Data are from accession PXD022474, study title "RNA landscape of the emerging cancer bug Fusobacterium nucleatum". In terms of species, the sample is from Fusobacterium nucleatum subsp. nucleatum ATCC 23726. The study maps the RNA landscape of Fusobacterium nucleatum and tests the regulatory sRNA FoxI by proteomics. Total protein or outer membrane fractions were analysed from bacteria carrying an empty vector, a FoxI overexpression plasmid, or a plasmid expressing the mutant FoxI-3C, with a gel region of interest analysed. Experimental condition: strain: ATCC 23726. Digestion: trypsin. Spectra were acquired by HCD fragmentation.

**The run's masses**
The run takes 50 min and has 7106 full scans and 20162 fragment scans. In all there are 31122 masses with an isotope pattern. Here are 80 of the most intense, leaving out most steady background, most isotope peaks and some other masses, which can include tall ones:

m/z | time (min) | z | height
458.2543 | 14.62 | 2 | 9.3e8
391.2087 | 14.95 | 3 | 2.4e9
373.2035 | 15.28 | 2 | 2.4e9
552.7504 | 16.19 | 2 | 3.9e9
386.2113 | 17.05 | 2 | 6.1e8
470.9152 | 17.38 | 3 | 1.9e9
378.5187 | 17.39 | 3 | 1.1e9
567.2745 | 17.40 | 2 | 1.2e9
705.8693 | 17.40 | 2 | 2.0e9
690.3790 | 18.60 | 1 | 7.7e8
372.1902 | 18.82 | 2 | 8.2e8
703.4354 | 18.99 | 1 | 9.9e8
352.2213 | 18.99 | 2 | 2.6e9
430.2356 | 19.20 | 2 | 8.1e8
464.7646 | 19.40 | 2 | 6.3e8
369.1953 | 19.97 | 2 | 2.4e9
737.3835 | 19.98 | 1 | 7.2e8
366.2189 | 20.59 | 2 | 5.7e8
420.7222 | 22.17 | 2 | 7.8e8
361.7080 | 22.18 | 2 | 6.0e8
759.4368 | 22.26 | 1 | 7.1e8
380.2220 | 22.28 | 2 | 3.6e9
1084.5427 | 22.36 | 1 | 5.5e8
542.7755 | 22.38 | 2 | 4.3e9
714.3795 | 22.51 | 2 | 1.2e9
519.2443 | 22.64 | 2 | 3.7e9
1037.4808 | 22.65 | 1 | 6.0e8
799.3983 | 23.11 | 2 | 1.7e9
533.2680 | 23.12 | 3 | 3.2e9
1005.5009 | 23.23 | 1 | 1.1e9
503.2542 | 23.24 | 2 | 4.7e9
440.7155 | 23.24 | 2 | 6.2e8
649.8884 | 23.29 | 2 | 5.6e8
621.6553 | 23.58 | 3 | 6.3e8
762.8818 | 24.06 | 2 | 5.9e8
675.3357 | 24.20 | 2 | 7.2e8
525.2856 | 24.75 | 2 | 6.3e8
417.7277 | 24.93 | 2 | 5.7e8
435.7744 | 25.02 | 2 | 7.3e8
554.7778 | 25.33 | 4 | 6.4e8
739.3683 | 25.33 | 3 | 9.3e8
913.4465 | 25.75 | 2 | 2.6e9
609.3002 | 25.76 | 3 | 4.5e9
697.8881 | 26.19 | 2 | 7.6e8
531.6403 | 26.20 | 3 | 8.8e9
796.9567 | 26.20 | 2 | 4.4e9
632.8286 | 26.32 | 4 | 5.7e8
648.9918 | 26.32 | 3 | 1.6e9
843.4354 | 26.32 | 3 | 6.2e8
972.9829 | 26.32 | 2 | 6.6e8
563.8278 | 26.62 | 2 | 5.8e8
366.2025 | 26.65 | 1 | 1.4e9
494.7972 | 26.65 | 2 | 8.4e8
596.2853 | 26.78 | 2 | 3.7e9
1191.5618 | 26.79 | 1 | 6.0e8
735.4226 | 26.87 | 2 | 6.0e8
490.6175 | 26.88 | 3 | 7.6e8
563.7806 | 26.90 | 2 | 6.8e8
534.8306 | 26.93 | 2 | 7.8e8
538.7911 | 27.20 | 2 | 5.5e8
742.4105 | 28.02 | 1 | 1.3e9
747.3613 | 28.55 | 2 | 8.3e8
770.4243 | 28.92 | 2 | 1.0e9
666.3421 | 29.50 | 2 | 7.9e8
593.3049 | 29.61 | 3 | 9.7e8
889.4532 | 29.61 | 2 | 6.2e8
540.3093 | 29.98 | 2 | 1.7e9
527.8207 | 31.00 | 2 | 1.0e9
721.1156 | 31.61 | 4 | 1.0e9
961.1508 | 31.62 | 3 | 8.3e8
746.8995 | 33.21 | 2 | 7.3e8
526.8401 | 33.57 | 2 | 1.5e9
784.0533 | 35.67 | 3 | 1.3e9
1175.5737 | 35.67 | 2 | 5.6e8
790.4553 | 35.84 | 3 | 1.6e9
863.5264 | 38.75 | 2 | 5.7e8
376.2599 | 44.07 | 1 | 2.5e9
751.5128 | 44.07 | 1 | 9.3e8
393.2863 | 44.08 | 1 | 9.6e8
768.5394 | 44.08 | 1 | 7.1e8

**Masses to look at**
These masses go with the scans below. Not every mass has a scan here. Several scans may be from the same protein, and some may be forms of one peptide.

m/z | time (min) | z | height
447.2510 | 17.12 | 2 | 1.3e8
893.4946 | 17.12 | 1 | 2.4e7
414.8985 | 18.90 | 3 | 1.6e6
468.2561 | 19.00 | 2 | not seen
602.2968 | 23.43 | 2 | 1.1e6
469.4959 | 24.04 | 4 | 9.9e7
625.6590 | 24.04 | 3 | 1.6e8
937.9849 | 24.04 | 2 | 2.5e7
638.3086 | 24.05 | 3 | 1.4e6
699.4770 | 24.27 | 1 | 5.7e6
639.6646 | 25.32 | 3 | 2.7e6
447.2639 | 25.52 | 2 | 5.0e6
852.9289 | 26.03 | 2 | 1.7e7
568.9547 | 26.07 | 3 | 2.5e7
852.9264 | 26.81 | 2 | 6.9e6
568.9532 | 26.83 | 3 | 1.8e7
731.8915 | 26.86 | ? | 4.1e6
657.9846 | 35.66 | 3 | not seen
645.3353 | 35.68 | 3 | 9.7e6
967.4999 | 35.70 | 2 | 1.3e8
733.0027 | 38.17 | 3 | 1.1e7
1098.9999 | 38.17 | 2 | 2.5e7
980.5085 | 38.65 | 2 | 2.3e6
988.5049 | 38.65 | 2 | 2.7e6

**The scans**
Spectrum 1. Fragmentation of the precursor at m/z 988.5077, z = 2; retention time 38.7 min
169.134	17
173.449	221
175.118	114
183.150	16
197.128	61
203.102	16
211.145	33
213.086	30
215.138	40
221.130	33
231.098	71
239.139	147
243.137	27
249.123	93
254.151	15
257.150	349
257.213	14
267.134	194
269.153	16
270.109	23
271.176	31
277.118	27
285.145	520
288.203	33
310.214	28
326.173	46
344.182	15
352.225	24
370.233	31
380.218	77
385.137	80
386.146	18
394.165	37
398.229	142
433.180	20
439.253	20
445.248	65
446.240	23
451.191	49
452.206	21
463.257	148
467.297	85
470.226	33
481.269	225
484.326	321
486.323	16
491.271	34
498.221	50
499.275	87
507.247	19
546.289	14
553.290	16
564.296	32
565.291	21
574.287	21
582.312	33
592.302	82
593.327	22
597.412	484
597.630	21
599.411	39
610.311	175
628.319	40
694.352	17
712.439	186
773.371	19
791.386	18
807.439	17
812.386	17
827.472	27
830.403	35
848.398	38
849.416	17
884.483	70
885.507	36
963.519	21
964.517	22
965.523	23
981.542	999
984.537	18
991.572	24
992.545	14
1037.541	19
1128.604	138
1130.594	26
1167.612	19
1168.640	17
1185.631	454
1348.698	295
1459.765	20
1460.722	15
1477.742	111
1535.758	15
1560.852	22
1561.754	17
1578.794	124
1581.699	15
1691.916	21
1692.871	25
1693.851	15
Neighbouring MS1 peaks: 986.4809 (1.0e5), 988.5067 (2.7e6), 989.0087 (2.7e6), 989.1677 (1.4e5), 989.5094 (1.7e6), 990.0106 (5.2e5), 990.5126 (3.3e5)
Peptide: (ac)-ELLTEYGFPGDDIPVIR
Confidence in the match: strong
Also possible: none in contention
Source protein: Elongation factor Tu (tuf, Q8R603)
Ion assignments: 169.134 PV-CO internal | 175.118 y1 | 183.150 IP-CO internal | 197.128 PV internal | 203.102 TE-CO internal | 211.145 IP internal | 213.086 TE-H2O internal | 215.138 LT internal | 231.098 TE internal | 257.150 a2 | 267.134 b2-H2O | 270.109 PGD internal | 271.176 y2-NH3 | 285.145 b2 | 288.203 y2 | 310.214 IPV internal | 326.173 DIP internal | 344.182 LTE internal | 370.233 a3 | 380.218 b3-H2O | 385.137 PGDD internal | 394.165 TEY internal | 398.229 b3 | 467.297 y4-NH3 | 481.269 b4-H2O | 484.326 y4 | 491.271 y9++ | 498.221 PGDDI internal | 499.275 b4 | 507.247 LTEY internal | 593.327 y11++ | 597.412 y5 | 610.311 b5-H2O | 628.319 b5 | 712.439 y6 | 773.371 b6-H2O | 791.386 b6 | 827.472 y7 | 830.403 b7-H2O | 848.398 b7 | 884.483 y8 | 963.519 y9-H2O | 964.517 y9-NH3 | 965.523 y9-NH3 M+1 | 981.542 y9 | 1128.604 y10 | 1167.612 y11-H2O | 1185.631 y11 | 1348.698 y12 | 1460.722 y13-NH3 | 1477.742 y13 | 1561.754 y14-NH3 | 1578.794 y14

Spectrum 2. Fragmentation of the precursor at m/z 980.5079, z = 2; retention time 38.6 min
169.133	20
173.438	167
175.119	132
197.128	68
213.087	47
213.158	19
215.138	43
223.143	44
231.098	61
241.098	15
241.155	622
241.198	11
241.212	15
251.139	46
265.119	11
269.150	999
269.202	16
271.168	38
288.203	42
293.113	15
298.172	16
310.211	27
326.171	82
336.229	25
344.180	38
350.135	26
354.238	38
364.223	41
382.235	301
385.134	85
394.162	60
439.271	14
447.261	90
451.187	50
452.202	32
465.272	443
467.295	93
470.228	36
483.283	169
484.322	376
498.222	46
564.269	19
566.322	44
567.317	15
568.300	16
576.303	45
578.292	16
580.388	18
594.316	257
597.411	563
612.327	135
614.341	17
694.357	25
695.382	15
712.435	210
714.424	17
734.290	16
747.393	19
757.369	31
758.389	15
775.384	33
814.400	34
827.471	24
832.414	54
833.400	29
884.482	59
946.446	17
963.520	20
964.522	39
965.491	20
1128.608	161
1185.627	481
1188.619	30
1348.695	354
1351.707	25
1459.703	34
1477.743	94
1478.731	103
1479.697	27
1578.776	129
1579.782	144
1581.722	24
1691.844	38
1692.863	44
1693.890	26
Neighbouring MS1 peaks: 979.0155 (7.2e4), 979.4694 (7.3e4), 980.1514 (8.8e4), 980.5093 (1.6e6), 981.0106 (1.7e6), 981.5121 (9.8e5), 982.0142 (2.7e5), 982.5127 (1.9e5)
Compared with scan 1, the neutral mass is about 16.00 Da lighter. The peaks in common include scan 1's y6, y7, y8, y10, y11, y12, y13 and y14. Shifted by that mass: that scan's b2 to 269.150, b3 to 382.235, b4 to 483.283, b5 to 612.327, b6 to 775.384.
Peptide: (+26)-ELLTEYGFPGDDIPVIR
Confidence in the match: strong
Also possible: none in contention
Source protein: Elongation factor Tu (tuf, Q8R603)
Ion assignments: 169.133 PV-CO internal | 175.119 y1 | 197.128 PV internal | 213.087 TE-H2O internal | 213.158 VI internal | 215.138 LT internal | 231.098 TE internal | 241.155 a2 | 251.139 b2-H2O | 265.119 EY-CO internal | 269.150 b2 | 288.203 y2 | 293.113 EY internal | 310.211 IPV internal | 326.171 DIP internal | 344.180 LTE internal | 350.135 EYG internal | 354.238 a3 | 364.223 b3-H2O | 382.235 b3 | 385.134 PGDD internal | 394.162 TEY internal | 465.272 b4-H2O | 467.295 y4-NH3 | 483.283 b4 | 484.322 y4 | 498.222 PGDDI internal | 580.388 y5-NH3 | 594.316 b5-H2O | 597.411 y5 | 612.327 b5 | 712.435 y6 | 747.393 a6 | 757.369 b6-H2O | 775.384 b6 | 814.400 b7-H2O | 827.471 y7 | 832.414 b7 | 884.482 y8 | 963.520 y9-H2O | 964.522 y9-NH3 | 1128.608 y10 | 1185.627 y11 | 1348.695 y12 | 1459.703 y13-H2O | 1477.743 y13 | 1578.776 y14 | 1579.782 y14 M+1 | 1691.844 y15

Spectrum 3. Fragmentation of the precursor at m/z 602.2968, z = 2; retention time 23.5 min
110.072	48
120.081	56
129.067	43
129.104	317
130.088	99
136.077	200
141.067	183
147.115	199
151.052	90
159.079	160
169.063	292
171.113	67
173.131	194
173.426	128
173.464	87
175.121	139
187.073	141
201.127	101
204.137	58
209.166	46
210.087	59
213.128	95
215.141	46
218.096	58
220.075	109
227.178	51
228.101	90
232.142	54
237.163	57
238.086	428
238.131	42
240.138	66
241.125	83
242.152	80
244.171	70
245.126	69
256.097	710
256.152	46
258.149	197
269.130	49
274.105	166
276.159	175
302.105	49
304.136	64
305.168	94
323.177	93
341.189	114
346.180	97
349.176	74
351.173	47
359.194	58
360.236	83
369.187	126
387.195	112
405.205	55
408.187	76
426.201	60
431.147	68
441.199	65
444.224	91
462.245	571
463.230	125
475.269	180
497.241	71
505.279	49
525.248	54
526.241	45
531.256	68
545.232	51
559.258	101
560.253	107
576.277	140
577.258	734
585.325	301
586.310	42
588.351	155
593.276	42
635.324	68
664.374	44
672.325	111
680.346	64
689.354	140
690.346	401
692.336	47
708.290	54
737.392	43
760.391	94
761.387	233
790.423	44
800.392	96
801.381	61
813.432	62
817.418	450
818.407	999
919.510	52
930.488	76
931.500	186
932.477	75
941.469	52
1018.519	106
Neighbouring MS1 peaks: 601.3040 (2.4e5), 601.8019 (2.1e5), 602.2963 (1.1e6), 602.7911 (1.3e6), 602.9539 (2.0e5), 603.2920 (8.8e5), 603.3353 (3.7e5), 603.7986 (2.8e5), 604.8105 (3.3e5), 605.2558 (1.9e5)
Peptide: (ac)-GSSLGALNGEEK
Confidence in the match: strong
Also possible: none in contention
Source protein: Elongation factor Tu (tuf, Q8R603)
Ion assignments: 129.104 y1-H2O | 130.088 y1-NH3 | 147.115 y1 | 159.079 a2 | 169.063 b2-H2O | 187.073 b2 | 242.152 LGA internal | 256.097 b3-H2O | 258.149 y2-H2O | 274.105 b3 | 276.159 y2 | 359.194 a4 | 369.187 b4-H2O | 387.195 b4 | 405.205 y3 | 426.201 b5-H2O | 497.241 b6-H2O | 576.277 y5 | 672.325 y6-NH3 | 689.354 y6 | 760.391 y7 | 800.392 y8-NH3 | 817.418 y8 | 930.488 y9

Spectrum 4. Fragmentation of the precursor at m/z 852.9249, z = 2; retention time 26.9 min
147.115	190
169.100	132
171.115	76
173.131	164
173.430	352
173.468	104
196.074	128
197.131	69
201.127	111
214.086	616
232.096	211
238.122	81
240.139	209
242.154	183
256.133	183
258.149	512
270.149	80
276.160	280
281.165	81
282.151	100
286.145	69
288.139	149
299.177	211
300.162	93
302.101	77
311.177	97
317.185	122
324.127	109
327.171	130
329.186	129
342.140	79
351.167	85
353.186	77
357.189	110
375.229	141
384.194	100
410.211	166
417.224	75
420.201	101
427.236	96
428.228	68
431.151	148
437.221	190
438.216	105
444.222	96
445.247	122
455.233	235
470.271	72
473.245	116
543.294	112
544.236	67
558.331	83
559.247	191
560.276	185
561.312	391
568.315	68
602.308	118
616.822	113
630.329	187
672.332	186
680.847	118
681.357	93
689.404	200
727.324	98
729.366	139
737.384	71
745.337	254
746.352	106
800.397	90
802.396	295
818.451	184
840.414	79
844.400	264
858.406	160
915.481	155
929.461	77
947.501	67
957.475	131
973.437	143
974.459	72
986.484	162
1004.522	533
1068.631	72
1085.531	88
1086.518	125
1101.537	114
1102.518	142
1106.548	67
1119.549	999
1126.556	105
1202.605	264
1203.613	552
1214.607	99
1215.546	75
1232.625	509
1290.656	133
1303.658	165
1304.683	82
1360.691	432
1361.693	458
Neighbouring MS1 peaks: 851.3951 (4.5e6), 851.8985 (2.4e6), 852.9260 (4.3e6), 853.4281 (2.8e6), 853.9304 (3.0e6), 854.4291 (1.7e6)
Peptide: GSSLGALN(deam)GEEKWVEK
Confidence in the match: very strong
Also possible: none in contention
Source protein: Elongation factor Tu (tuf, Q8R603)
Ion assignments: 147.115 y1 | 171.115 LG internal | 173.131 SL-CO internal | 201.127 SL internal | 214.086 b3-H2O | 232.096 b3 | 242.154 LGA internal | 258.149 y2-H2O | 276.160 y2 | 286.145 LN(deam)G internal | 300.162 ALN(deam) internal | 302.101 N(deam)GE internal | 327.171 b4-H2O | 329.186 SLGA internal | 375.229 y3 | 384.194 b5-H2O | 445.247 a6 | 455.233 b6-H2O | 473.245 b6 | 543.294 y4-H2O | 560.276 y9++ | 561.312 y4 | 568.315 b7-H2O | 616.822 y10++ | 672.332 y12-NH3++ | 680.847 y12++ | 689.404 y5 | 737.384 y13++ | 818.451 y6 | 947.501 y7 | 1004.522 y8 | 1101.537 y9-H2O | 1102.518 y9-NH3 | 1119.549 y9 | 1126.556 b12-H2O | 1214.607 y10-H2O | 1232.625 y10 | 1303.658 y11 | 1360.691 y12 | 1361.693 y12 M+1

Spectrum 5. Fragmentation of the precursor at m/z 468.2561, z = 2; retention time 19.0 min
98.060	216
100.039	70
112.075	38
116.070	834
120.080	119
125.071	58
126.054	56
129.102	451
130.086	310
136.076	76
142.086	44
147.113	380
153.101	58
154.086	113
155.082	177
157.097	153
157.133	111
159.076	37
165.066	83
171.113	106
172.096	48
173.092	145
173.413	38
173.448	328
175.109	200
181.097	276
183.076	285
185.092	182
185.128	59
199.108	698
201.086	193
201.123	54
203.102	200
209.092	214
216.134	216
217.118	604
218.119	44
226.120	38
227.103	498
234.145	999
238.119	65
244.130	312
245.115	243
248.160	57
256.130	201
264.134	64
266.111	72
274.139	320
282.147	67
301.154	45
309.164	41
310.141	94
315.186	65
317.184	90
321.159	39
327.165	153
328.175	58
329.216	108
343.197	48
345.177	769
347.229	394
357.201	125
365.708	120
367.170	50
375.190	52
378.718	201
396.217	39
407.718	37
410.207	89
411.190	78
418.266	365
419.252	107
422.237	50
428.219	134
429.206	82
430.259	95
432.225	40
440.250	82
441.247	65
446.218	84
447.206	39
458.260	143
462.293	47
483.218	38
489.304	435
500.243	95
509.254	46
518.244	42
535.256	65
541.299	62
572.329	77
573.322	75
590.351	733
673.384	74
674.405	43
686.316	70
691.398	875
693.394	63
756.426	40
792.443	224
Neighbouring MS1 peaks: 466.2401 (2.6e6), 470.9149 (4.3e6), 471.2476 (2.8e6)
Peptide: (ac)-TTTTAAISK
Confidence in the match: strong
Also possible: none in contention
Source protein: Elongation factor Tu (tuf, Q8R603)
Ion assignments: 116.070 a1 | 129.102 y1-H2O | 130.086 y1-NH3 | 147.113 y1 | 155.082 TA-H2O internal | 157.133 AI-CO internal | 173.092 TA internal | 175.109 TT-CO internal | 185.092 TT-H2O internal | 185.128 AI internal | 201.123 y4-NH3++ | 203.102 TT internal | 216.134 y2-H2O | 217.118 a2 | 226.120 TAA-H2O internal | 227.103 b2-H2O | 234.145 y2 | 244.130 TAA internal | 245.115 b2 | 256.130 TTA-H2O internal | 274.139 TTA internal | 329.216 y3-H2O | 343.197 AAIS internal | 345.177 TTAA internal | 347.229 y3 | 375.190 TTTA internal | 418.266 y4 | 447.206 b4 | 489.304 y5 | 518.244 b5 | 573.322 y6-NH3 | 590.351 y6 | 673.384 y7-H2O | 691.398 y7 | 792.443 y8

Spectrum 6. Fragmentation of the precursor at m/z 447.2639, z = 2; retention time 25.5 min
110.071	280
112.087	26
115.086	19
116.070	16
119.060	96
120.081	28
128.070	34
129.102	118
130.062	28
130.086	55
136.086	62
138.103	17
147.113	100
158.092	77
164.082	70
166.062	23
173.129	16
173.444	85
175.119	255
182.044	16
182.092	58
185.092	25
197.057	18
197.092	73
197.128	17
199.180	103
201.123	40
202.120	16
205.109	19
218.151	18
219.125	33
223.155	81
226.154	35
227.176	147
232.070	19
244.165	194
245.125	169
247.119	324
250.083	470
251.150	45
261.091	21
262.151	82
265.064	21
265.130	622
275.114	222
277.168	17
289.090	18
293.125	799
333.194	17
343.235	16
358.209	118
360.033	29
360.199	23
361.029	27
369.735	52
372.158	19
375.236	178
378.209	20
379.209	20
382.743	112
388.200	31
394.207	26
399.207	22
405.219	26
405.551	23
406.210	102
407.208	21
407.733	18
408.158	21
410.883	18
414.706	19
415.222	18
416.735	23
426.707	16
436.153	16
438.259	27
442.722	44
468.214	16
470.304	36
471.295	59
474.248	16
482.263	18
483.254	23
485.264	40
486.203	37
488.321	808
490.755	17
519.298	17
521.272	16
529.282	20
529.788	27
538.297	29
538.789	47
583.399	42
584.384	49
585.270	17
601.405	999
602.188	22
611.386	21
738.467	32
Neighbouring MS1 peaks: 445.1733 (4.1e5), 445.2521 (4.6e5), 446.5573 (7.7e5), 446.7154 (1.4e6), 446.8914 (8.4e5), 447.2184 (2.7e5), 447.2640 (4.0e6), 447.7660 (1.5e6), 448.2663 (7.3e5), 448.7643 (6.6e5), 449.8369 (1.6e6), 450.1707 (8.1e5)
Peptide: (+26)-EHILLSR
Confidence in the match: strong
Also possible: none in contention
Source protein: Elongation factor Tu (tuf, Q8R603)
Ion assignments: 110.071 imm H | 112.087 imm R-NH3 | 128.070 a1 | 158.092 y1-NH3 | 173.129 LS-CO internal | 175.119 y1 | 199.180 IL-CO internal | 201.123 LS internal | 223.155 HI-CO internal | 227.176 IL internal | 245.125 y2-NH3 | 251.150 HI internal | 262.151 y2 | 265.130 a2 | 275.114 b2-H2O | 293.125 b2 | 358.209 y3-NH3 | 369.735 y6++ | 375.236 y3 | 378.209 a3 | 388.200 b3-H2O | 406.210 b3 | 438.259 prec-H2O++ | 470.304 y4-H2O | 471.295 y4-NH3 | 488.321 y4 | 519.298 b4 | 583.399 y5-H2O | 584.384 y5-NH3 | 601.405 y5 | 738.467 y6

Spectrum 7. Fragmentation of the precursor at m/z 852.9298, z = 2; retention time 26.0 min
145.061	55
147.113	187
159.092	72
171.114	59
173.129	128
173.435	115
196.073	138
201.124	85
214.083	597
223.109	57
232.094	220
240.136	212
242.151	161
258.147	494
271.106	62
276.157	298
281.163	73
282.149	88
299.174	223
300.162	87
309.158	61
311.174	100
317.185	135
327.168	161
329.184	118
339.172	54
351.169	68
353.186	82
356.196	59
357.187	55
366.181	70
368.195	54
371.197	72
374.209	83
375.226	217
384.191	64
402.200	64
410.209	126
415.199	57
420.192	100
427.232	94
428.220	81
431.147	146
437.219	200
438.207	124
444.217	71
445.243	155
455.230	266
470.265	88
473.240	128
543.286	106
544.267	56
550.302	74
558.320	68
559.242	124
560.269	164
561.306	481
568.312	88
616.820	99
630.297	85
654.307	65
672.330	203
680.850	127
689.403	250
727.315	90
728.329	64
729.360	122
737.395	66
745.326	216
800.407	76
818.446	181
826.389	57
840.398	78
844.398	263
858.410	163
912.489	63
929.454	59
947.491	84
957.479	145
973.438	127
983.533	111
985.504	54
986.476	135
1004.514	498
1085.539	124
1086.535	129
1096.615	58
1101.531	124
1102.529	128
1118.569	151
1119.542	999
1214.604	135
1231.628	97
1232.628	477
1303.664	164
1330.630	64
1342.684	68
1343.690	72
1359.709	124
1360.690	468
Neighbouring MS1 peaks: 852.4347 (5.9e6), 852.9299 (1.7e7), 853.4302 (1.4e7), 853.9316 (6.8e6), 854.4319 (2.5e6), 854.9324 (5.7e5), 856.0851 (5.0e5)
Same precursor as scan 4. Recurring here: scan 4's y9, y9++, y10, y10++, y11, y12, y12++ and y13++.
Peptide: GSSLGALN(deam)GEEKWVEK
Confidence in the match: very strong
Also possible: none in contention
Source protein: Elongation factor Tu (tuf, Q8R603)
Ion assignments: 145.061 b2 | 147.113 y1 | 159.092 imm W | 171.114 LG internal | 173.129 SL-CO internal | 201.124 SL internal | 214.083 b3-H2O | 232.094 b3 | 242.151 LGA internal | 258.147 y2-H2O | 276.157 y2 | 327.168 b4-H2O | 329.184 SLGA internal | 374.209 a5 | 375.226 y3 | 384.191 b5-H2O | 402.200 b5 | 415.199 WVE internal | 431.147 N(deam)GEE internal | 445.243 a6 | 455.230 b6-H2O | 473.240 b6 | 560.269 y9++ | 561.306 y4 | 568.312 b7-H2O | 616.820 y10++ | 672.330 y12-NH3++ | 680.850 y12++ | 689.403 y5 | 737.395 y13++ | 818.446 y6 | 947.491 y7 | 1004.514 y8 | 1101.531 y9-H2O | 1102.529 y9-NH3 | 1119.542 y9 | 1214.604 y10-H2O | 1232.628 y10 | 1303.664 y11 | 1330.630 b13 | 1342.684 y12-H2O | 1343.690 y12-H2O M+1 | 1360.690 y12

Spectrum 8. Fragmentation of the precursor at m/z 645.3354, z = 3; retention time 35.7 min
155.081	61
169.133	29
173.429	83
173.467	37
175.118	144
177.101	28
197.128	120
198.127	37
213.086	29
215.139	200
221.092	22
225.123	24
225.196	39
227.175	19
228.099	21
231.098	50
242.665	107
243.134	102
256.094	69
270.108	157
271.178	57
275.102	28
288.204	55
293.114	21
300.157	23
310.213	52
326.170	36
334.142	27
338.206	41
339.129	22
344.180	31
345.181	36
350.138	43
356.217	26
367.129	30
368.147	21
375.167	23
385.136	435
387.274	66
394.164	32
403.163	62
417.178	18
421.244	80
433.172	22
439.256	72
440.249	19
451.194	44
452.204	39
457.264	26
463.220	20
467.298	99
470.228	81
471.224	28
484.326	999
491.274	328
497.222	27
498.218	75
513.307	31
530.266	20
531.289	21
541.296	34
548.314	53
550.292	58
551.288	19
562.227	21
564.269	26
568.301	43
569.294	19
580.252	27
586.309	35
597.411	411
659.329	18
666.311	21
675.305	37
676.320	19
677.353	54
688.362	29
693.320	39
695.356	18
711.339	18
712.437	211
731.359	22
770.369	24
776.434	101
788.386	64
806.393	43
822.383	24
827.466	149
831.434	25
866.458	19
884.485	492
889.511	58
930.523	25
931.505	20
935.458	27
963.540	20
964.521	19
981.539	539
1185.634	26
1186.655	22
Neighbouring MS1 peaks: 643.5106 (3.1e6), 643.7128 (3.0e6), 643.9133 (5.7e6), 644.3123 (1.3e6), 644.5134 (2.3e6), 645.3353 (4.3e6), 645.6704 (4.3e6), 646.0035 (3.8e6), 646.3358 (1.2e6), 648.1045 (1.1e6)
Relative to scan 2, the neutral mass is about 26.02 Da lighter. Recurring here: scan 2's y1, y2, y4, y5, y6, y7, y8 and y11. Moved by the same mass: scan 2's b2 to 243.134, b3 to 356.217, b4 to 457.264, b5 to 586.309, b7 to 806.393.
Peptide: ELLTEYGFPGDDIPVIR
Confidence in the match: very strong
Also possible: none in contention
Source protein: Elongation factor Tu (tuf, Q8R603)
Ion assignments: 155.081 PG internal | 169.133 PV-CO internal | 175.118 y1 | 197.128 PV internal | 213.086 TE-H2O internal | 215.139 a2 | 221.092 YG internal | 225.123 b2-H2O | 227.175 LL internal | 231.098 TE internal | 242.665 y4++ | 243.134 b2 | 270.108 PGD internal | 271.178 y2-NH3 | 275.102 EY-H2O internal | 288.204 y2 | 293.114 EY internal | 310.213 IPV internal | 326.170 DIP internal | 338.206 b3-H2O | 344.180 LTE internal | 350.138 EYG internal | 356.217 b3 | 385.136 PGDD internal | 387.274 y3 | 394.164 TEY internal | 417.178 FPGD internal | 439.256 b4-H2O | 457.264 b4 | 467.298 y4-NH3 | 484.326 y4 | 491.274 y9++ | 498.218 PGDDI internal | 568.301 b5-H2O | 586.309 b5 | 597.411 y5 | 712.437 y6 | 731.359 b6-H2O | 788.386 b7-H2O | 806.393 b7 | 827.466 y7 | 884.485 y8 | 935.458 b8-H2O | 963.540 y9-H2O | 964.521 y9-NH3 | 981.539 y9 | 1185.634 y11

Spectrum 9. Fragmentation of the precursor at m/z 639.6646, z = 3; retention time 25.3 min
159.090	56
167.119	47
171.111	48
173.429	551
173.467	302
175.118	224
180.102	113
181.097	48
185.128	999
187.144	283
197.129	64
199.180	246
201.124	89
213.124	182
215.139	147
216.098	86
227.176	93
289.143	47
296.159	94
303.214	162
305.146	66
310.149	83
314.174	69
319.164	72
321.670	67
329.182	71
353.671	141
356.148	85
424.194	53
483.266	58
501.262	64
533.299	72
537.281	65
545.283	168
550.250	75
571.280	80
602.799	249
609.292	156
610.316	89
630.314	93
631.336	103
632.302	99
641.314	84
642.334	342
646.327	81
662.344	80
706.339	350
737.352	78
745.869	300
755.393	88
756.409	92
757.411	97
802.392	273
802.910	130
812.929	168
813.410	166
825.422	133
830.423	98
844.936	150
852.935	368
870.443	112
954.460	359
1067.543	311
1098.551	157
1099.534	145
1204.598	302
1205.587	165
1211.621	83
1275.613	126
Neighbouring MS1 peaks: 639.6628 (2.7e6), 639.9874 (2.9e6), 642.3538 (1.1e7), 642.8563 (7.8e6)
Peptide: (ac)-GITINTAHIEYETEKR
Confidence in the match: moderate
Also possible: none in contention
Source protein: Elongation factor Tu (tuf, Q8R603), if the peptide is right
Ion assignments: 175.118 y1 | 185.128 a2 | 187.144 IT-CO internal | 197.129 IT-H2O internal | 213.124 b2 | 215.139 IT internal | 216.098 NT internal | 296.159 b3-H2O | 303.214 y2 | 310.149 TAH internal | 314.174 b3 | 329.182 TIN internal | 424.194 NTAH internal | 533.299 y4 | 602.799 y9++ | 642.334 b6 | 662.344 y5 | 737.352 y12-NH3++ | 745.869 y12++ | 802.392 y13++ | 825.422 y6 | 852.935 y14++ | 954.460 y7 | 1067.543 y8 | 1204.598 y9 | 1275.613 y10

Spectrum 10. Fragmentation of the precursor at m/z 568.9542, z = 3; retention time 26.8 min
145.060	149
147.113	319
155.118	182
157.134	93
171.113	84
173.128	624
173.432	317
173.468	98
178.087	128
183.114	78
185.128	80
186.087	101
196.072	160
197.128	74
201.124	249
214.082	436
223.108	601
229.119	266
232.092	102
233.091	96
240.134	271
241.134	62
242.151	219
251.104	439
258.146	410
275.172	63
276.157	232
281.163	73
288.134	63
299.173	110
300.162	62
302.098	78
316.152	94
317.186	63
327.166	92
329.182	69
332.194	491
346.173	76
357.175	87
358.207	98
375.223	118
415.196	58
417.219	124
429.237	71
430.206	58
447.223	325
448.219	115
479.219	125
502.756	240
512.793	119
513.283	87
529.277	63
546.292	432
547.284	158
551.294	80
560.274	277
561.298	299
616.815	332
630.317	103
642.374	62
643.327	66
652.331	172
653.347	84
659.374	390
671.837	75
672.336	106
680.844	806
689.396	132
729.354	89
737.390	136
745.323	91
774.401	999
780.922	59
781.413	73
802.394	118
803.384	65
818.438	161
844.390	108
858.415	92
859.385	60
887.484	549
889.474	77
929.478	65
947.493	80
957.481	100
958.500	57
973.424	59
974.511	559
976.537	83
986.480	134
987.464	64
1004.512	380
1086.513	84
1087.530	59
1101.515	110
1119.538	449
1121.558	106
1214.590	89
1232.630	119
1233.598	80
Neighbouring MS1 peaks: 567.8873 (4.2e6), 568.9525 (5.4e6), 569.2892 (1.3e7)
Same neutral mass as scan 7, in a different charge state. Recurring here: scan 7's y7, y8, y9, y9++, y10, y10++, y12++ and y13++.
Peptide: GSSLGALN(deam)GEEKWVEK
Confidence in the match: very strong
Also possible: none in contention
Source protein: Elongation factor Tu (tuf, Q8R603)
Ion assignments: 145.060 b2 | 147.113 y1 | 214.082 b3-H2O | 232.092 b3 | 242.151 LGA internal | 258.146 y2-H2O | 276.157 y2 | 302.098 N(deam)GE internal | 327.166 b4-H2O | 329.182 SLGA internal | 357.175 GALN(deam) internal | 375.223 y3 | 415.196 WVE internal | 502.756 y8++ | 560.274 y9++ | 561.298 y4 | 616.815 y10++ | 643.327 y11-H2O++ | 652.331 y11++ | 671.837 y12-H2O++ | 672.336 y12-NH3++ | 680.844 y12++ | 689.396 y5 | 737.390 y13++ | 818.438 y6 | 929.478 y7-H2O | 947.493 y7 | 986.480 y8-H2O | 987.464 y8-NH3 | 1004.512 y8 | 1101.515 y9-H2O | 1119.538 y9 | 1214.590 y10-H2O | 1232.630 y10

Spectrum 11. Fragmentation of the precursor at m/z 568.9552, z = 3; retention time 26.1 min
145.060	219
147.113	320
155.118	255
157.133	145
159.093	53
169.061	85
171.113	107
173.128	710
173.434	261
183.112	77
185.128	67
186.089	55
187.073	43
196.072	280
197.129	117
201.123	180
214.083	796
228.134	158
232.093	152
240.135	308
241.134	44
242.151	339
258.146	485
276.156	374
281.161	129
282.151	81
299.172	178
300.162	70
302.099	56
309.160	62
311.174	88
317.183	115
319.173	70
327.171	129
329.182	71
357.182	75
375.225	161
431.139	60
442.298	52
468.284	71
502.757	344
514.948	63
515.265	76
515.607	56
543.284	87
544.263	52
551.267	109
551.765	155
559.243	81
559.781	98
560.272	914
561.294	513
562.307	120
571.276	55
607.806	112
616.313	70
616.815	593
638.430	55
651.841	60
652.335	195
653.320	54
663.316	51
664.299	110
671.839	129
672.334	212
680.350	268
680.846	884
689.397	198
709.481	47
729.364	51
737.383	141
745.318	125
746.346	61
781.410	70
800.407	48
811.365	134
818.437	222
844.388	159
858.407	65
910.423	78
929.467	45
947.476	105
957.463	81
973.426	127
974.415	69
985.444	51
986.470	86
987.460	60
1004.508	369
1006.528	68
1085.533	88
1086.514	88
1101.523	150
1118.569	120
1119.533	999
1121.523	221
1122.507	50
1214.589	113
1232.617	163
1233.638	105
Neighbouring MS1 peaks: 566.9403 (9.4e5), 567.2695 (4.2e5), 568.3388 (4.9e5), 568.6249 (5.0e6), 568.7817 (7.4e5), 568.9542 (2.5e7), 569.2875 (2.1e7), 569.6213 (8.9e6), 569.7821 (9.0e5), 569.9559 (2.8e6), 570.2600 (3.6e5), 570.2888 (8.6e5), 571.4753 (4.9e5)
Same neutral mass as scan 7, in a different charge state and at about the same time. Shared peaks include scan 7's y7, y8, y9, y9++, y10, y10++, y12++ and y13++.
Peptide: GSSLGALN(deam)GEEKWVEK
Confidence in the match: very strong
Also possible: none in contention
Source protein: Elongation factor Tu (tuf, Q8R603)
Ion assignments: 145.060 b2 | 147.113 y1 | 157.133 AL-CO internal | 159.093 imm W | 169.061 GE-H2O internal | 171.113 LG internal | 173.128 SL-CO internal | 183.112 SL-H2O internal | 185.128 AL internal | 187.073 GE internal | 201.123 SL internal | 214.083 b3-H2O | 232.093 b3 | 242.151 LGA internal | 258.146 y2-H2O | 276.156 y2 | 302.099 N(deam)GE internal | 327.171 b4-H2O | 329.182 SLGA internal | 375.225 y3 | 431.139 N(deam)GEE internal | 502.757 y8++ | 543.284 y4-H2O | 551.267 y9-H2O++ | 551.765 y9-NH3++ | 560.272 y9++ | 561.294 y4 | 607.806 y10-H2O++ | 616.815 y10++ | 652.335 y11++ | 671.839 y12-H2O++ | 672.334 y12-NH3++ | 680.846 y12++ | 689.397 y5 | 737.383 y13++ | 818.437 y6 | 929.467 y7-H2O | 947.476 y7 | 1004.508 y8 | 1101.523 y9-H2O | 1119.533 y9 | 1214.589 y10-H2O | 1232.617 y10

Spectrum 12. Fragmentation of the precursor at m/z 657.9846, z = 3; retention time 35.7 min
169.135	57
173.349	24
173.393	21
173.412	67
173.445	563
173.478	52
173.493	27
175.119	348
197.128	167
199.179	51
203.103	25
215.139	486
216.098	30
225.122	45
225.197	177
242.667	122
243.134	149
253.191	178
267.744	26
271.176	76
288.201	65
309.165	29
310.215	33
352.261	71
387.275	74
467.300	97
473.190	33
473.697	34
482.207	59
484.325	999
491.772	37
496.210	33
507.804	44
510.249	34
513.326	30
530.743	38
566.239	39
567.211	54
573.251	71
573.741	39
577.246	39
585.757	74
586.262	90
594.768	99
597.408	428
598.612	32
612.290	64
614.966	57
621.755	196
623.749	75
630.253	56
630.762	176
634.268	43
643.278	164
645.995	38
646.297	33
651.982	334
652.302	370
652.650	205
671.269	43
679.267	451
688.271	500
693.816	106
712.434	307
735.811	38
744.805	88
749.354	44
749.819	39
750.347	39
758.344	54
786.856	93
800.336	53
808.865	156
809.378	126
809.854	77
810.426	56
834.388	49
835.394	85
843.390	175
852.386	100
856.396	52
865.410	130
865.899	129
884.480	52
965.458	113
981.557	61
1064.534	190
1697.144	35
Compared with scan 8, this peptide measures about 37.95 Da heavier. The peaks in common include that scan's b2, y1, y2, y3, y4, y4++, y5 and y6. Shifted by that mass, divided by the ion's charge: that scan's y7 to 865.410, y9++ to 510.249.
Peptide: ELLTEYGFPGDDIPVIR with a calcium ion in place of two protons (+37.947 Da); the site is not settled
Confidence in the match: strong
Also possible: none in contention
Source protein: Elongation factor Tu (tuf, Q8R603)
Ion assignments: 169.135 PV-CO internal | 175.119 y1 | 197.128 PV internal | 215.139 a2 | 225.122 b2-H2O | 242.667 y4++ | 243.134 b2 | 271.176 y2-NH3 | 288.201 y2 | 310.215 IPV internal | 387.275 y3 | 467.300 y4-NH3 | 484.325 y4 | 510.249 y9++ | 597.408 y5 | 612.290 y11++ | 614.966 y16+++ | 651.982 prec-H2O+++ | 652.302 prec-NH3+++ | 693.816 y12++ | 712.434 y6 | 758.344 y13++ | 808.865 y14++ | 856.396 y15-H2O++ | 865.410 y7

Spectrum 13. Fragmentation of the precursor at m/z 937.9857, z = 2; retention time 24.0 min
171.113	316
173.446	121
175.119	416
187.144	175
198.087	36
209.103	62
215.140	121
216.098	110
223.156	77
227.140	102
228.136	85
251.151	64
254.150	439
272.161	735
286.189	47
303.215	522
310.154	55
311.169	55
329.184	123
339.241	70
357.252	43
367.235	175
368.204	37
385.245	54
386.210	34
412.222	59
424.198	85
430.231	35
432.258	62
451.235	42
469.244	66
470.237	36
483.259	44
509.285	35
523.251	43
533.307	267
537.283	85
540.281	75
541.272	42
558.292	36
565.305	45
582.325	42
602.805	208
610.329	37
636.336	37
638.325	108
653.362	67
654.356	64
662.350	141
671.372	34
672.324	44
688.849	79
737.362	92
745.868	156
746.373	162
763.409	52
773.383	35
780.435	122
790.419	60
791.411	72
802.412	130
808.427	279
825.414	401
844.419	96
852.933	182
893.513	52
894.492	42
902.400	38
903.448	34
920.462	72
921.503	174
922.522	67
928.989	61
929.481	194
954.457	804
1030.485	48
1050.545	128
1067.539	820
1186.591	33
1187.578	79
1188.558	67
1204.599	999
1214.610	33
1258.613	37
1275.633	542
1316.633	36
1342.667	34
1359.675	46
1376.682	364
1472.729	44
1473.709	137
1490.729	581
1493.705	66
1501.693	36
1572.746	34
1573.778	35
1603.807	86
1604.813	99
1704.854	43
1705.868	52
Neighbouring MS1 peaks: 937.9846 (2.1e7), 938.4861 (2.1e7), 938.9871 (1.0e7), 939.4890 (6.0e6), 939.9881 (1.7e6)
Peptide: GITINTAHIEYETEKR
Confidence in the match: very strong
Also possible: none in contention
Source protein: Elongation factor Tu (tuf, Q8R603)
Ion assignments: 171.113 b2 | 175.119 y1 | 187.144 IT-CO internal | 198.087 NT-H2O internal | 209.103 AH internal | 215.140 IT internal | 216.098 NT internal | 223.156 HI-CO internal | 228.136 IN internal | 251.151 HI internal | 254.150 b3-H2O | 272.161 b3 | 286.189 y2-NH3 | 303.215 y2 | 310.154 TAH internal | 329.184 TIN internal | 357.252 a4 | 367.235 b4-H2O | 385.245 b4 | 424.198 NTAH internal | 430.231 TINT internal | 432.258 y3 | 451.235 AHIE internal | 533.307 y4 | 582.325 b6-H2O | 602.805 y9++ | 638.325 y10++ | 653.362 b7-H2O | 654.356 b7-NH3 | 662.350 y5 | 671.372 b7 | 688.849 y11++ | 737.362 y12-NH3++ | 745.868 y12++ | 746.373 y12++ M+1 | 780.435 a8 | 790.419 b8-H2O | 791.411 b8-NH3 | 802.412 y13++ | 808.427 b8 | 825.414 y6 | 844.419 y14-NH3++ | 852.933 y14++ | 928.989 prec-H2O++ | 929.481 prec-NH3++ | 954.457 y7 | 1050.545 b10 | 1067.539 y8 | 1186.591 y9-H2O | 1187.578 y9-NH3 | 1204.599 y9 | 1258.613 y10-NH3 | 1275.633 y10 | 1342.667 b12 | 1359.675 y11-NH3 | 1376.682 y11 | 1472.729 y12-H2O | 1473.709 y12-NH3 | 1490.729 y12 | 1572.746 b14 | 1603.807 y13 | 1604.813 y13 M+1 | 1704.854 y14 | 1705.868 y14 M+1

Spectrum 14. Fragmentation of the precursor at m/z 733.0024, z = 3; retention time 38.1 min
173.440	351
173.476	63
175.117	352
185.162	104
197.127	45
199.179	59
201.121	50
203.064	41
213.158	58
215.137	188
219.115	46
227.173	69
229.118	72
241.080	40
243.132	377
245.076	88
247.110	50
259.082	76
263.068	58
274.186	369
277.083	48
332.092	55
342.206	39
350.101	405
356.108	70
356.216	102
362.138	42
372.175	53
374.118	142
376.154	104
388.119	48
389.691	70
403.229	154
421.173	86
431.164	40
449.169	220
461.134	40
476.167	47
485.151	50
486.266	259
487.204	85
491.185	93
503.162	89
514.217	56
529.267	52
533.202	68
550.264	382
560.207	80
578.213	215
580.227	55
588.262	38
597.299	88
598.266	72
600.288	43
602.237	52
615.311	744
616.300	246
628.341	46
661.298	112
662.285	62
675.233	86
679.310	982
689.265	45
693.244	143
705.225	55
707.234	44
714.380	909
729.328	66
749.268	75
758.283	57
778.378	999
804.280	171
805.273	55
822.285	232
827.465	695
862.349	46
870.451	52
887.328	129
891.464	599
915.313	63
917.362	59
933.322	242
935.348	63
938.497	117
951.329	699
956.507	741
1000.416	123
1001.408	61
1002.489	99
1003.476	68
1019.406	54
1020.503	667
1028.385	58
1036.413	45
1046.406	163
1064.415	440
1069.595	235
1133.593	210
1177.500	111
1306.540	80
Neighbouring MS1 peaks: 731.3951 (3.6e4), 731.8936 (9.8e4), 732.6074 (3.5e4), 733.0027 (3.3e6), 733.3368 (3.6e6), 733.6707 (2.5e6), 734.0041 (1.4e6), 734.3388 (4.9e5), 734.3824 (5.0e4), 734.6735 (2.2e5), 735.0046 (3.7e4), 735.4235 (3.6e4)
Peptide: SDM(ox)VEDEELLELVEM(ox)EVR
Confidence in the match: very strong
Also possible: none in contention
Source protein: Elongation factor Tu (tuf, Q8R603)
Ion assignments: 175.117 y1 | 203.064 b2 | 213.158 LV internal | 219.115 M(ox)V-CO internal | 229.118 VE internal | 243.132 EL internal | 245.076 ED internal | 247.110 M(ox)V internal | 263.068 DM(ox) internal | 274.186 y2 | 332.092 b3-H2O | 350.101 b3 | 356.108 EDE-H2O internal | 356.216 ELL internal | 362.138 DM(ox)V internal | 372.175 EEL internal | 374.118 EDE internal | 376.154 M(ox)VE internal | 389.691 y6++ | 403.229 y3 | 421.173 a4 | 431.164 b4-H2O | 449.169 b4 | 486.266 y4-CH4SO | 487.204 DEEL internal | 491.185 DM(ox)VE internal | 503.162 EDEE internal | 514.217 b5-CH4SO | 550.264 y4 | 560.207 b5-H2O | 578.213 b5 | 615.311 y5-CH4SO | 661.298 y5-H2O | 662.285 y5-NH3 | 675.233 b6-H2O | 679.310 y5 | 693.244 b6 | 714.380 y6-CH4SO | 758.283 b7-CH4SO | 778.378 y6 | 804.280 b7-H2O | 822.285 b7 | 827.465 y7-CH4SO | 887.328 b8-CH4SO | 891.464 y7 | 933.322 b8-H2O | 951.329 b8 | 956.507 y8-CH4SO | 1000.416 b9-CH4SO | 1002.489 y8-H2O | 1003.476 y8-NH3 | 1020.503 y8 | 1036.413 a9 | 1046.406 b9-H2O | 1064.415 b9 | 1069.595 y9-CH4SO | 1133.593 y9 | 1177.500 b10 | 1306.540 b11

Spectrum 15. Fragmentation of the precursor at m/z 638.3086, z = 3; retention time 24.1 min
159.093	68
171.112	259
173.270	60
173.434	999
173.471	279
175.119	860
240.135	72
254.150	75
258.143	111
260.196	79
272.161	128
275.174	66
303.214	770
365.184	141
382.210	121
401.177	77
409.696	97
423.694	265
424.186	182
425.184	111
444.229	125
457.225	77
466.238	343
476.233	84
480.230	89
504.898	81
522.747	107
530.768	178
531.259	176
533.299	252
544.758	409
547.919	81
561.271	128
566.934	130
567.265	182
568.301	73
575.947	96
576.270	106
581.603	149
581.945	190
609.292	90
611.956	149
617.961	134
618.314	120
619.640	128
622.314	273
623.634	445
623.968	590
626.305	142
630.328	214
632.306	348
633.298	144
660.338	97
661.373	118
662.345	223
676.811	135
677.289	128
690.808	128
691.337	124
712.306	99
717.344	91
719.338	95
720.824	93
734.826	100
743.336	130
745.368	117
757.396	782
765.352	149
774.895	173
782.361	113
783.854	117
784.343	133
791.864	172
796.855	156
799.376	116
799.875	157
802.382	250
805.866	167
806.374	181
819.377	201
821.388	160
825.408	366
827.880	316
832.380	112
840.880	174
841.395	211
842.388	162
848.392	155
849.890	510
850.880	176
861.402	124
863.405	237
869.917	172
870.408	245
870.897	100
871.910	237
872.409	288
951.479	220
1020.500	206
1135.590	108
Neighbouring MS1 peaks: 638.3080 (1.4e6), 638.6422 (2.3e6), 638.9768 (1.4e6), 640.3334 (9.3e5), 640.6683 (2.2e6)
Peptide: unknown

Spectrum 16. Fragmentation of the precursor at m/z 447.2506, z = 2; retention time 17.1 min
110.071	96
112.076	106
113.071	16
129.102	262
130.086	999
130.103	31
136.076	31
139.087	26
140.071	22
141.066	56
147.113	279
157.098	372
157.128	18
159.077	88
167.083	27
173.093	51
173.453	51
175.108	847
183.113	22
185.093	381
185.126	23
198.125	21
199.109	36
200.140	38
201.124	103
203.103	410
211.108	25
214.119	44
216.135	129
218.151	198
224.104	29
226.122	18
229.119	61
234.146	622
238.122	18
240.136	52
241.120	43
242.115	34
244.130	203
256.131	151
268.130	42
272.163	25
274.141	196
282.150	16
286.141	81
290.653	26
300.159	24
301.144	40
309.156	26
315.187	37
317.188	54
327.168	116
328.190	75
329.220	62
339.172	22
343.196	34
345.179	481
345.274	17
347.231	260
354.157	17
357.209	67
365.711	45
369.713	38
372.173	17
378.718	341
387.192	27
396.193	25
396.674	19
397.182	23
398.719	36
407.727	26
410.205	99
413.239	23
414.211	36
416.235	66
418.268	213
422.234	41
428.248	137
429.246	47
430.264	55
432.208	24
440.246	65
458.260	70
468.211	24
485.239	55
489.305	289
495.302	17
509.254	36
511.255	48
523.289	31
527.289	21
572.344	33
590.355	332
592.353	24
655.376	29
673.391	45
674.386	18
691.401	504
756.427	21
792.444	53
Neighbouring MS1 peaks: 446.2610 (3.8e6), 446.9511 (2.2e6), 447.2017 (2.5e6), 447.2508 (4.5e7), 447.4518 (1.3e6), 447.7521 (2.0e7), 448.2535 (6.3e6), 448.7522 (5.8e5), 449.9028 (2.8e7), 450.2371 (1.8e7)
Against scan 5, the neutral mass is about 42.01 Da lighter. Recurring here: that scan's y1, y2, y3, y4, y5, y6, y7 and y8. Shifted by that mass: scan 5's b2 to 203.103.
Peptide: TTTTAAISK
Confidence in the match: very strong
Also possible: none in contention
Source protein: Elongation factor Tu (tuf, Q8R603)
Ion assignments: 129.102 y1-H2O | 130.086 y1-NH3 | 147.113 y1 | 173.093 TA internal | 175.108 a2 | 185.093 b2-H2O | 201.124 y4-NH3++ | 203.103 b2 | 216.135 y2-H2O | 234.146 y2 | 244.130 TAA internal | 256.131 TTA-H2O internal | 272.163 AIS internal | 274.141 TTA internal | 286.141 b3-H2O | 329.220 y3-H2O | 345.179 TTAA internal | 347.231 y3 | 387.192 b4-H2O | 418.268 y4 | 489.305 y5 | 572.344 y6-H2O | 590.355 y6 | 673.391 y7-H2O | 691.401 y7 | 792.444 y8

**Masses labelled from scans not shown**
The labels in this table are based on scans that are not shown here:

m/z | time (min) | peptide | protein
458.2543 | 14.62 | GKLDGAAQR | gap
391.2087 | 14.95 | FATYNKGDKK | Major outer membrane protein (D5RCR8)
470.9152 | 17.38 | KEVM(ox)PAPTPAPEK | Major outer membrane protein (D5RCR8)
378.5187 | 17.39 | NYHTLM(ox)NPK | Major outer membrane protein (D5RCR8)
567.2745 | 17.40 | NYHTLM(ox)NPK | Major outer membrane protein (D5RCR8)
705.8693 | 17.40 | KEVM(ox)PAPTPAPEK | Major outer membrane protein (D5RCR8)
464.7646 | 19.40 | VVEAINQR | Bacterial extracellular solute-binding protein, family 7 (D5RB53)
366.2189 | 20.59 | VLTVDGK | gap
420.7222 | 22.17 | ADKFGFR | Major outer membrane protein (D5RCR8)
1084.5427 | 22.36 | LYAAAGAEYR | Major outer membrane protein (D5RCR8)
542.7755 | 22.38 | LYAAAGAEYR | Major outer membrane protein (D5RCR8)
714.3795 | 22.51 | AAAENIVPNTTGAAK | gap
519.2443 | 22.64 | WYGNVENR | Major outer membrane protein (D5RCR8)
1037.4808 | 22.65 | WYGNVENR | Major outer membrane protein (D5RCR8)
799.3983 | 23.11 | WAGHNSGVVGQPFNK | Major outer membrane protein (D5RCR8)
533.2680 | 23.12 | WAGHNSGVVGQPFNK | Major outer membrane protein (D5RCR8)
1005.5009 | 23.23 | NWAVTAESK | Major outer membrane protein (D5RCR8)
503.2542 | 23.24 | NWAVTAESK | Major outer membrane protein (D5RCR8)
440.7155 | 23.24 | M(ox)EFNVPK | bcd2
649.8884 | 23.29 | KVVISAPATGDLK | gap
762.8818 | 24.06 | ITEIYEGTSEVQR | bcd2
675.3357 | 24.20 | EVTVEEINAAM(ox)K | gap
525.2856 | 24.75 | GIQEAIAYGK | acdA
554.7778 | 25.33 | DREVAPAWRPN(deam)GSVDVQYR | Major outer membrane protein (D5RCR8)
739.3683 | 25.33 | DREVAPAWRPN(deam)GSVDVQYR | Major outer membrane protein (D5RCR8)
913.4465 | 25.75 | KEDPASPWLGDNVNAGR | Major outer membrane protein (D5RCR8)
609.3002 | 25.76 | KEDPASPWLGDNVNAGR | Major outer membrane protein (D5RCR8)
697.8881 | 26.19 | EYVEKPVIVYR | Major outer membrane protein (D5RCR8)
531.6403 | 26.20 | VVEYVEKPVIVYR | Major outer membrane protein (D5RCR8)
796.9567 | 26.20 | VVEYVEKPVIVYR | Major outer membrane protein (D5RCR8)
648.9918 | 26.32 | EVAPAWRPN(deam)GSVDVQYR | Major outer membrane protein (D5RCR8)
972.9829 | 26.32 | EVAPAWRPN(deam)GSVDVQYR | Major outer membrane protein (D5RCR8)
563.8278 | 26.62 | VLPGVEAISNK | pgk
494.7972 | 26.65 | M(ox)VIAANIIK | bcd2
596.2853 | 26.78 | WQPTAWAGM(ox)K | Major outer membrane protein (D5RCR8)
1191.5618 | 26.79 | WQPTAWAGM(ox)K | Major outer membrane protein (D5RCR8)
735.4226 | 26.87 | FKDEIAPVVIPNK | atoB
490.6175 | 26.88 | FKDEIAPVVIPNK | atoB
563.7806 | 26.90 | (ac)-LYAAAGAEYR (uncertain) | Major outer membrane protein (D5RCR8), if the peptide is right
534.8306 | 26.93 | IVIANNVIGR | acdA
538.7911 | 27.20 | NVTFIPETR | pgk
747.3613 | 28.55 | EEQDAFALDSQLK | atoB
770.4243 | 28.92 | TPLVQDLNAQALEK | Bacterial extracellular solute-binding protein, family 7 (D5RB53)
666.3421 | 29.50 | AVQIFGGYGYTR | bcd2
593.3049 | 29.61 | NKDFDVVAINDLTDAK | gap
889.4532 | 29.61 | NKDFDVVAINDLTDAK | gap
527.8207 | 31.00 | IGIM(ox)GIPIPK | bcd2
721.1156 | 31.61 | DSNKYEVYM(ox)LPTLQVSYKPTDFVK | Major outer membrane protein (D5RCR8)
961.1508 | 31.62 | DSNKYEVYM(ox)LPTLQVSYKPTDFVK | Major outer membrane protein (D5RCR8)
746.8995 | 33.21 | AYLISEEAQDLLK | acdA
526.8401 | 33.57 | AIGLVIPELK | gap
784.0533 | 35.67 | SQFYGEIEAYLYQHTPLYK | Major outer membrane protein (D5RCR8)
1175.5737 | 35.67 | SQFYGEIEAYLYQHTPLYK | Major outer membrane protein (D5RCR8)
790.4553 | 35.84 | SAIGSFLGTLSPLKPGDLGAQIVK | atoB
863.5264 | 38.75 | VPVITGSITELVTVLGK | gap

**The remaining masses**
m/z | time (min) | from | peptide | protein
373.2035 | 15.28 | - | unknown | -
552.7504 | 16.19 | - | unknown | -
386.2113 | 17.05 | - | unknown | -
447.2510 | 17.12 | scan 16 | TTTTAAISK | tuf
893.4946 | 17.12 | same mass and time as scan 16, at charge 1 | TTTTAAISK | tuf
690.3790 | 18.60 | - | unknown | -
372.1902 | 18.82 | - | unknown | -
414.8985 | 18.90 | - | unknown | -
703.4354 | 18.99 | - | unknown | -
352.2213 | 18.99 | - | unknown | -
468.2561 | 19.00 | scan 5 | (ac)-TTTTAAISK | tuf
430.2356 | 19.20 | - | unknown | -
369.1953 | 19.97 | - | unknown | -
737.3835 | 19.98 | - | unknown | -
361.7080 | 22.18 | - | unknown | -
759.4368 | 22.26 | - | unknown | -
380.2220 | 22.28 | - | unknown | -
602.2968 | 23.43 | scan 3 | (ac)-GSSLGALNGEEK | tuf
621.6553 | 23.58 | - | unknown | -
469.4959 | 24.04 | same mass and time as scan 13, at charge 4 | GITINTAHIEYETEKR | tuf
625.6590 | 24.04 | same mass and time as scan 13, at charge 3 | GITINTAHIEYETEKR | tuf
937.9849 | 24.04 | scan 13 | GITINTAHIEYETEKR | tuf
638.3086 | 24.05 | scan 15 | unknown | -
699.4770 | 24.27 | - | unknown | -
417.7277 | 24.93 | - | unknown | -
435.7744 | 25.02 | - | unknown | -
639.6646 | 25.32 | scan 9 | (ac)-GITINTAHIEYETEKR (uncertain) | tuf, if the peptide is right
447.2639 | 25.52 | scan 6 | (+26)-EHILLSR | tuf
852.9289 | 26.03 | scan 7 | GSSLGALN(deam)GEEKWVEK | tuf
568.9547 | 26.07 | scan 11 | GSSLGALN(deam)GEEKWVEK | tuf
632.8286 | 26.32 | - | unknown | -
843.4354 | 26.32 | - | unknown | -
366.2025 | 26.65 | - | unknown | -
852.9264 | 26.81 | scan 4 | GSSLGALN(deam)GEEKWVEK | tuf
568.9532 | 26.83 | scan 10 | GSSLGALN(deam)GEEKWVEK | tuf
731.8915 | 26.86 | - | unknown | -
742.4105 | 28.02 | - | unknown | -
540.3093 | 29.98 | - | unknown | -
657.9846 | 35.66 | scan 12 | ELLTEYGFPGDDIPVIR, carrying a calcium ion in place of two protons (+37.947 Da) at an undetermined site | tuf
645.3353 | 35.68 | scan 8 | ELLTEYGFPGDDIPVIR | tuf
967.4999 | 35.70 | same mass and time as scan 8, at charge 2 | ELLTEYGFPGDDIPVIR | tuf
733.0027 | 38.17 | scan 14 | SDM(ox)VEDEELLELVEM(ox)EVR | tuf
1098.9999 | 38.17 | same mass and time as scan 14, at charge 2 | SDM(ox)VEDEELLELVEM(ox)EVR | tuf
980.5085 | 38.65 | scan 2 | (+26)-ELLTEYGFPGDDIPVIR | tuf
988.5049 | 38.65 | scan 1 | (ac)-ELLTEYGFPGDDIPVIR | tuf
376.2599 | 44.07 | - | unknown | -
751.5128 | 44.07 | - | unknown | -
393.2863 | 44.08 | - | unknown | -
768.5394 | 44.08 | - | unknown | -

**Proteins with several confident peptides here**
- Scans 1, 2, 3, 4, 5, 6, 7, 8, 10, 11, 12, 13, 14 and 16: 7 peptides of Elongation factor Tu (tuf, Q8R603). These scans cover residues 26-34, 60-75, 118-124 and 138-188 of its 394 residues. Scan 9 may belong here too.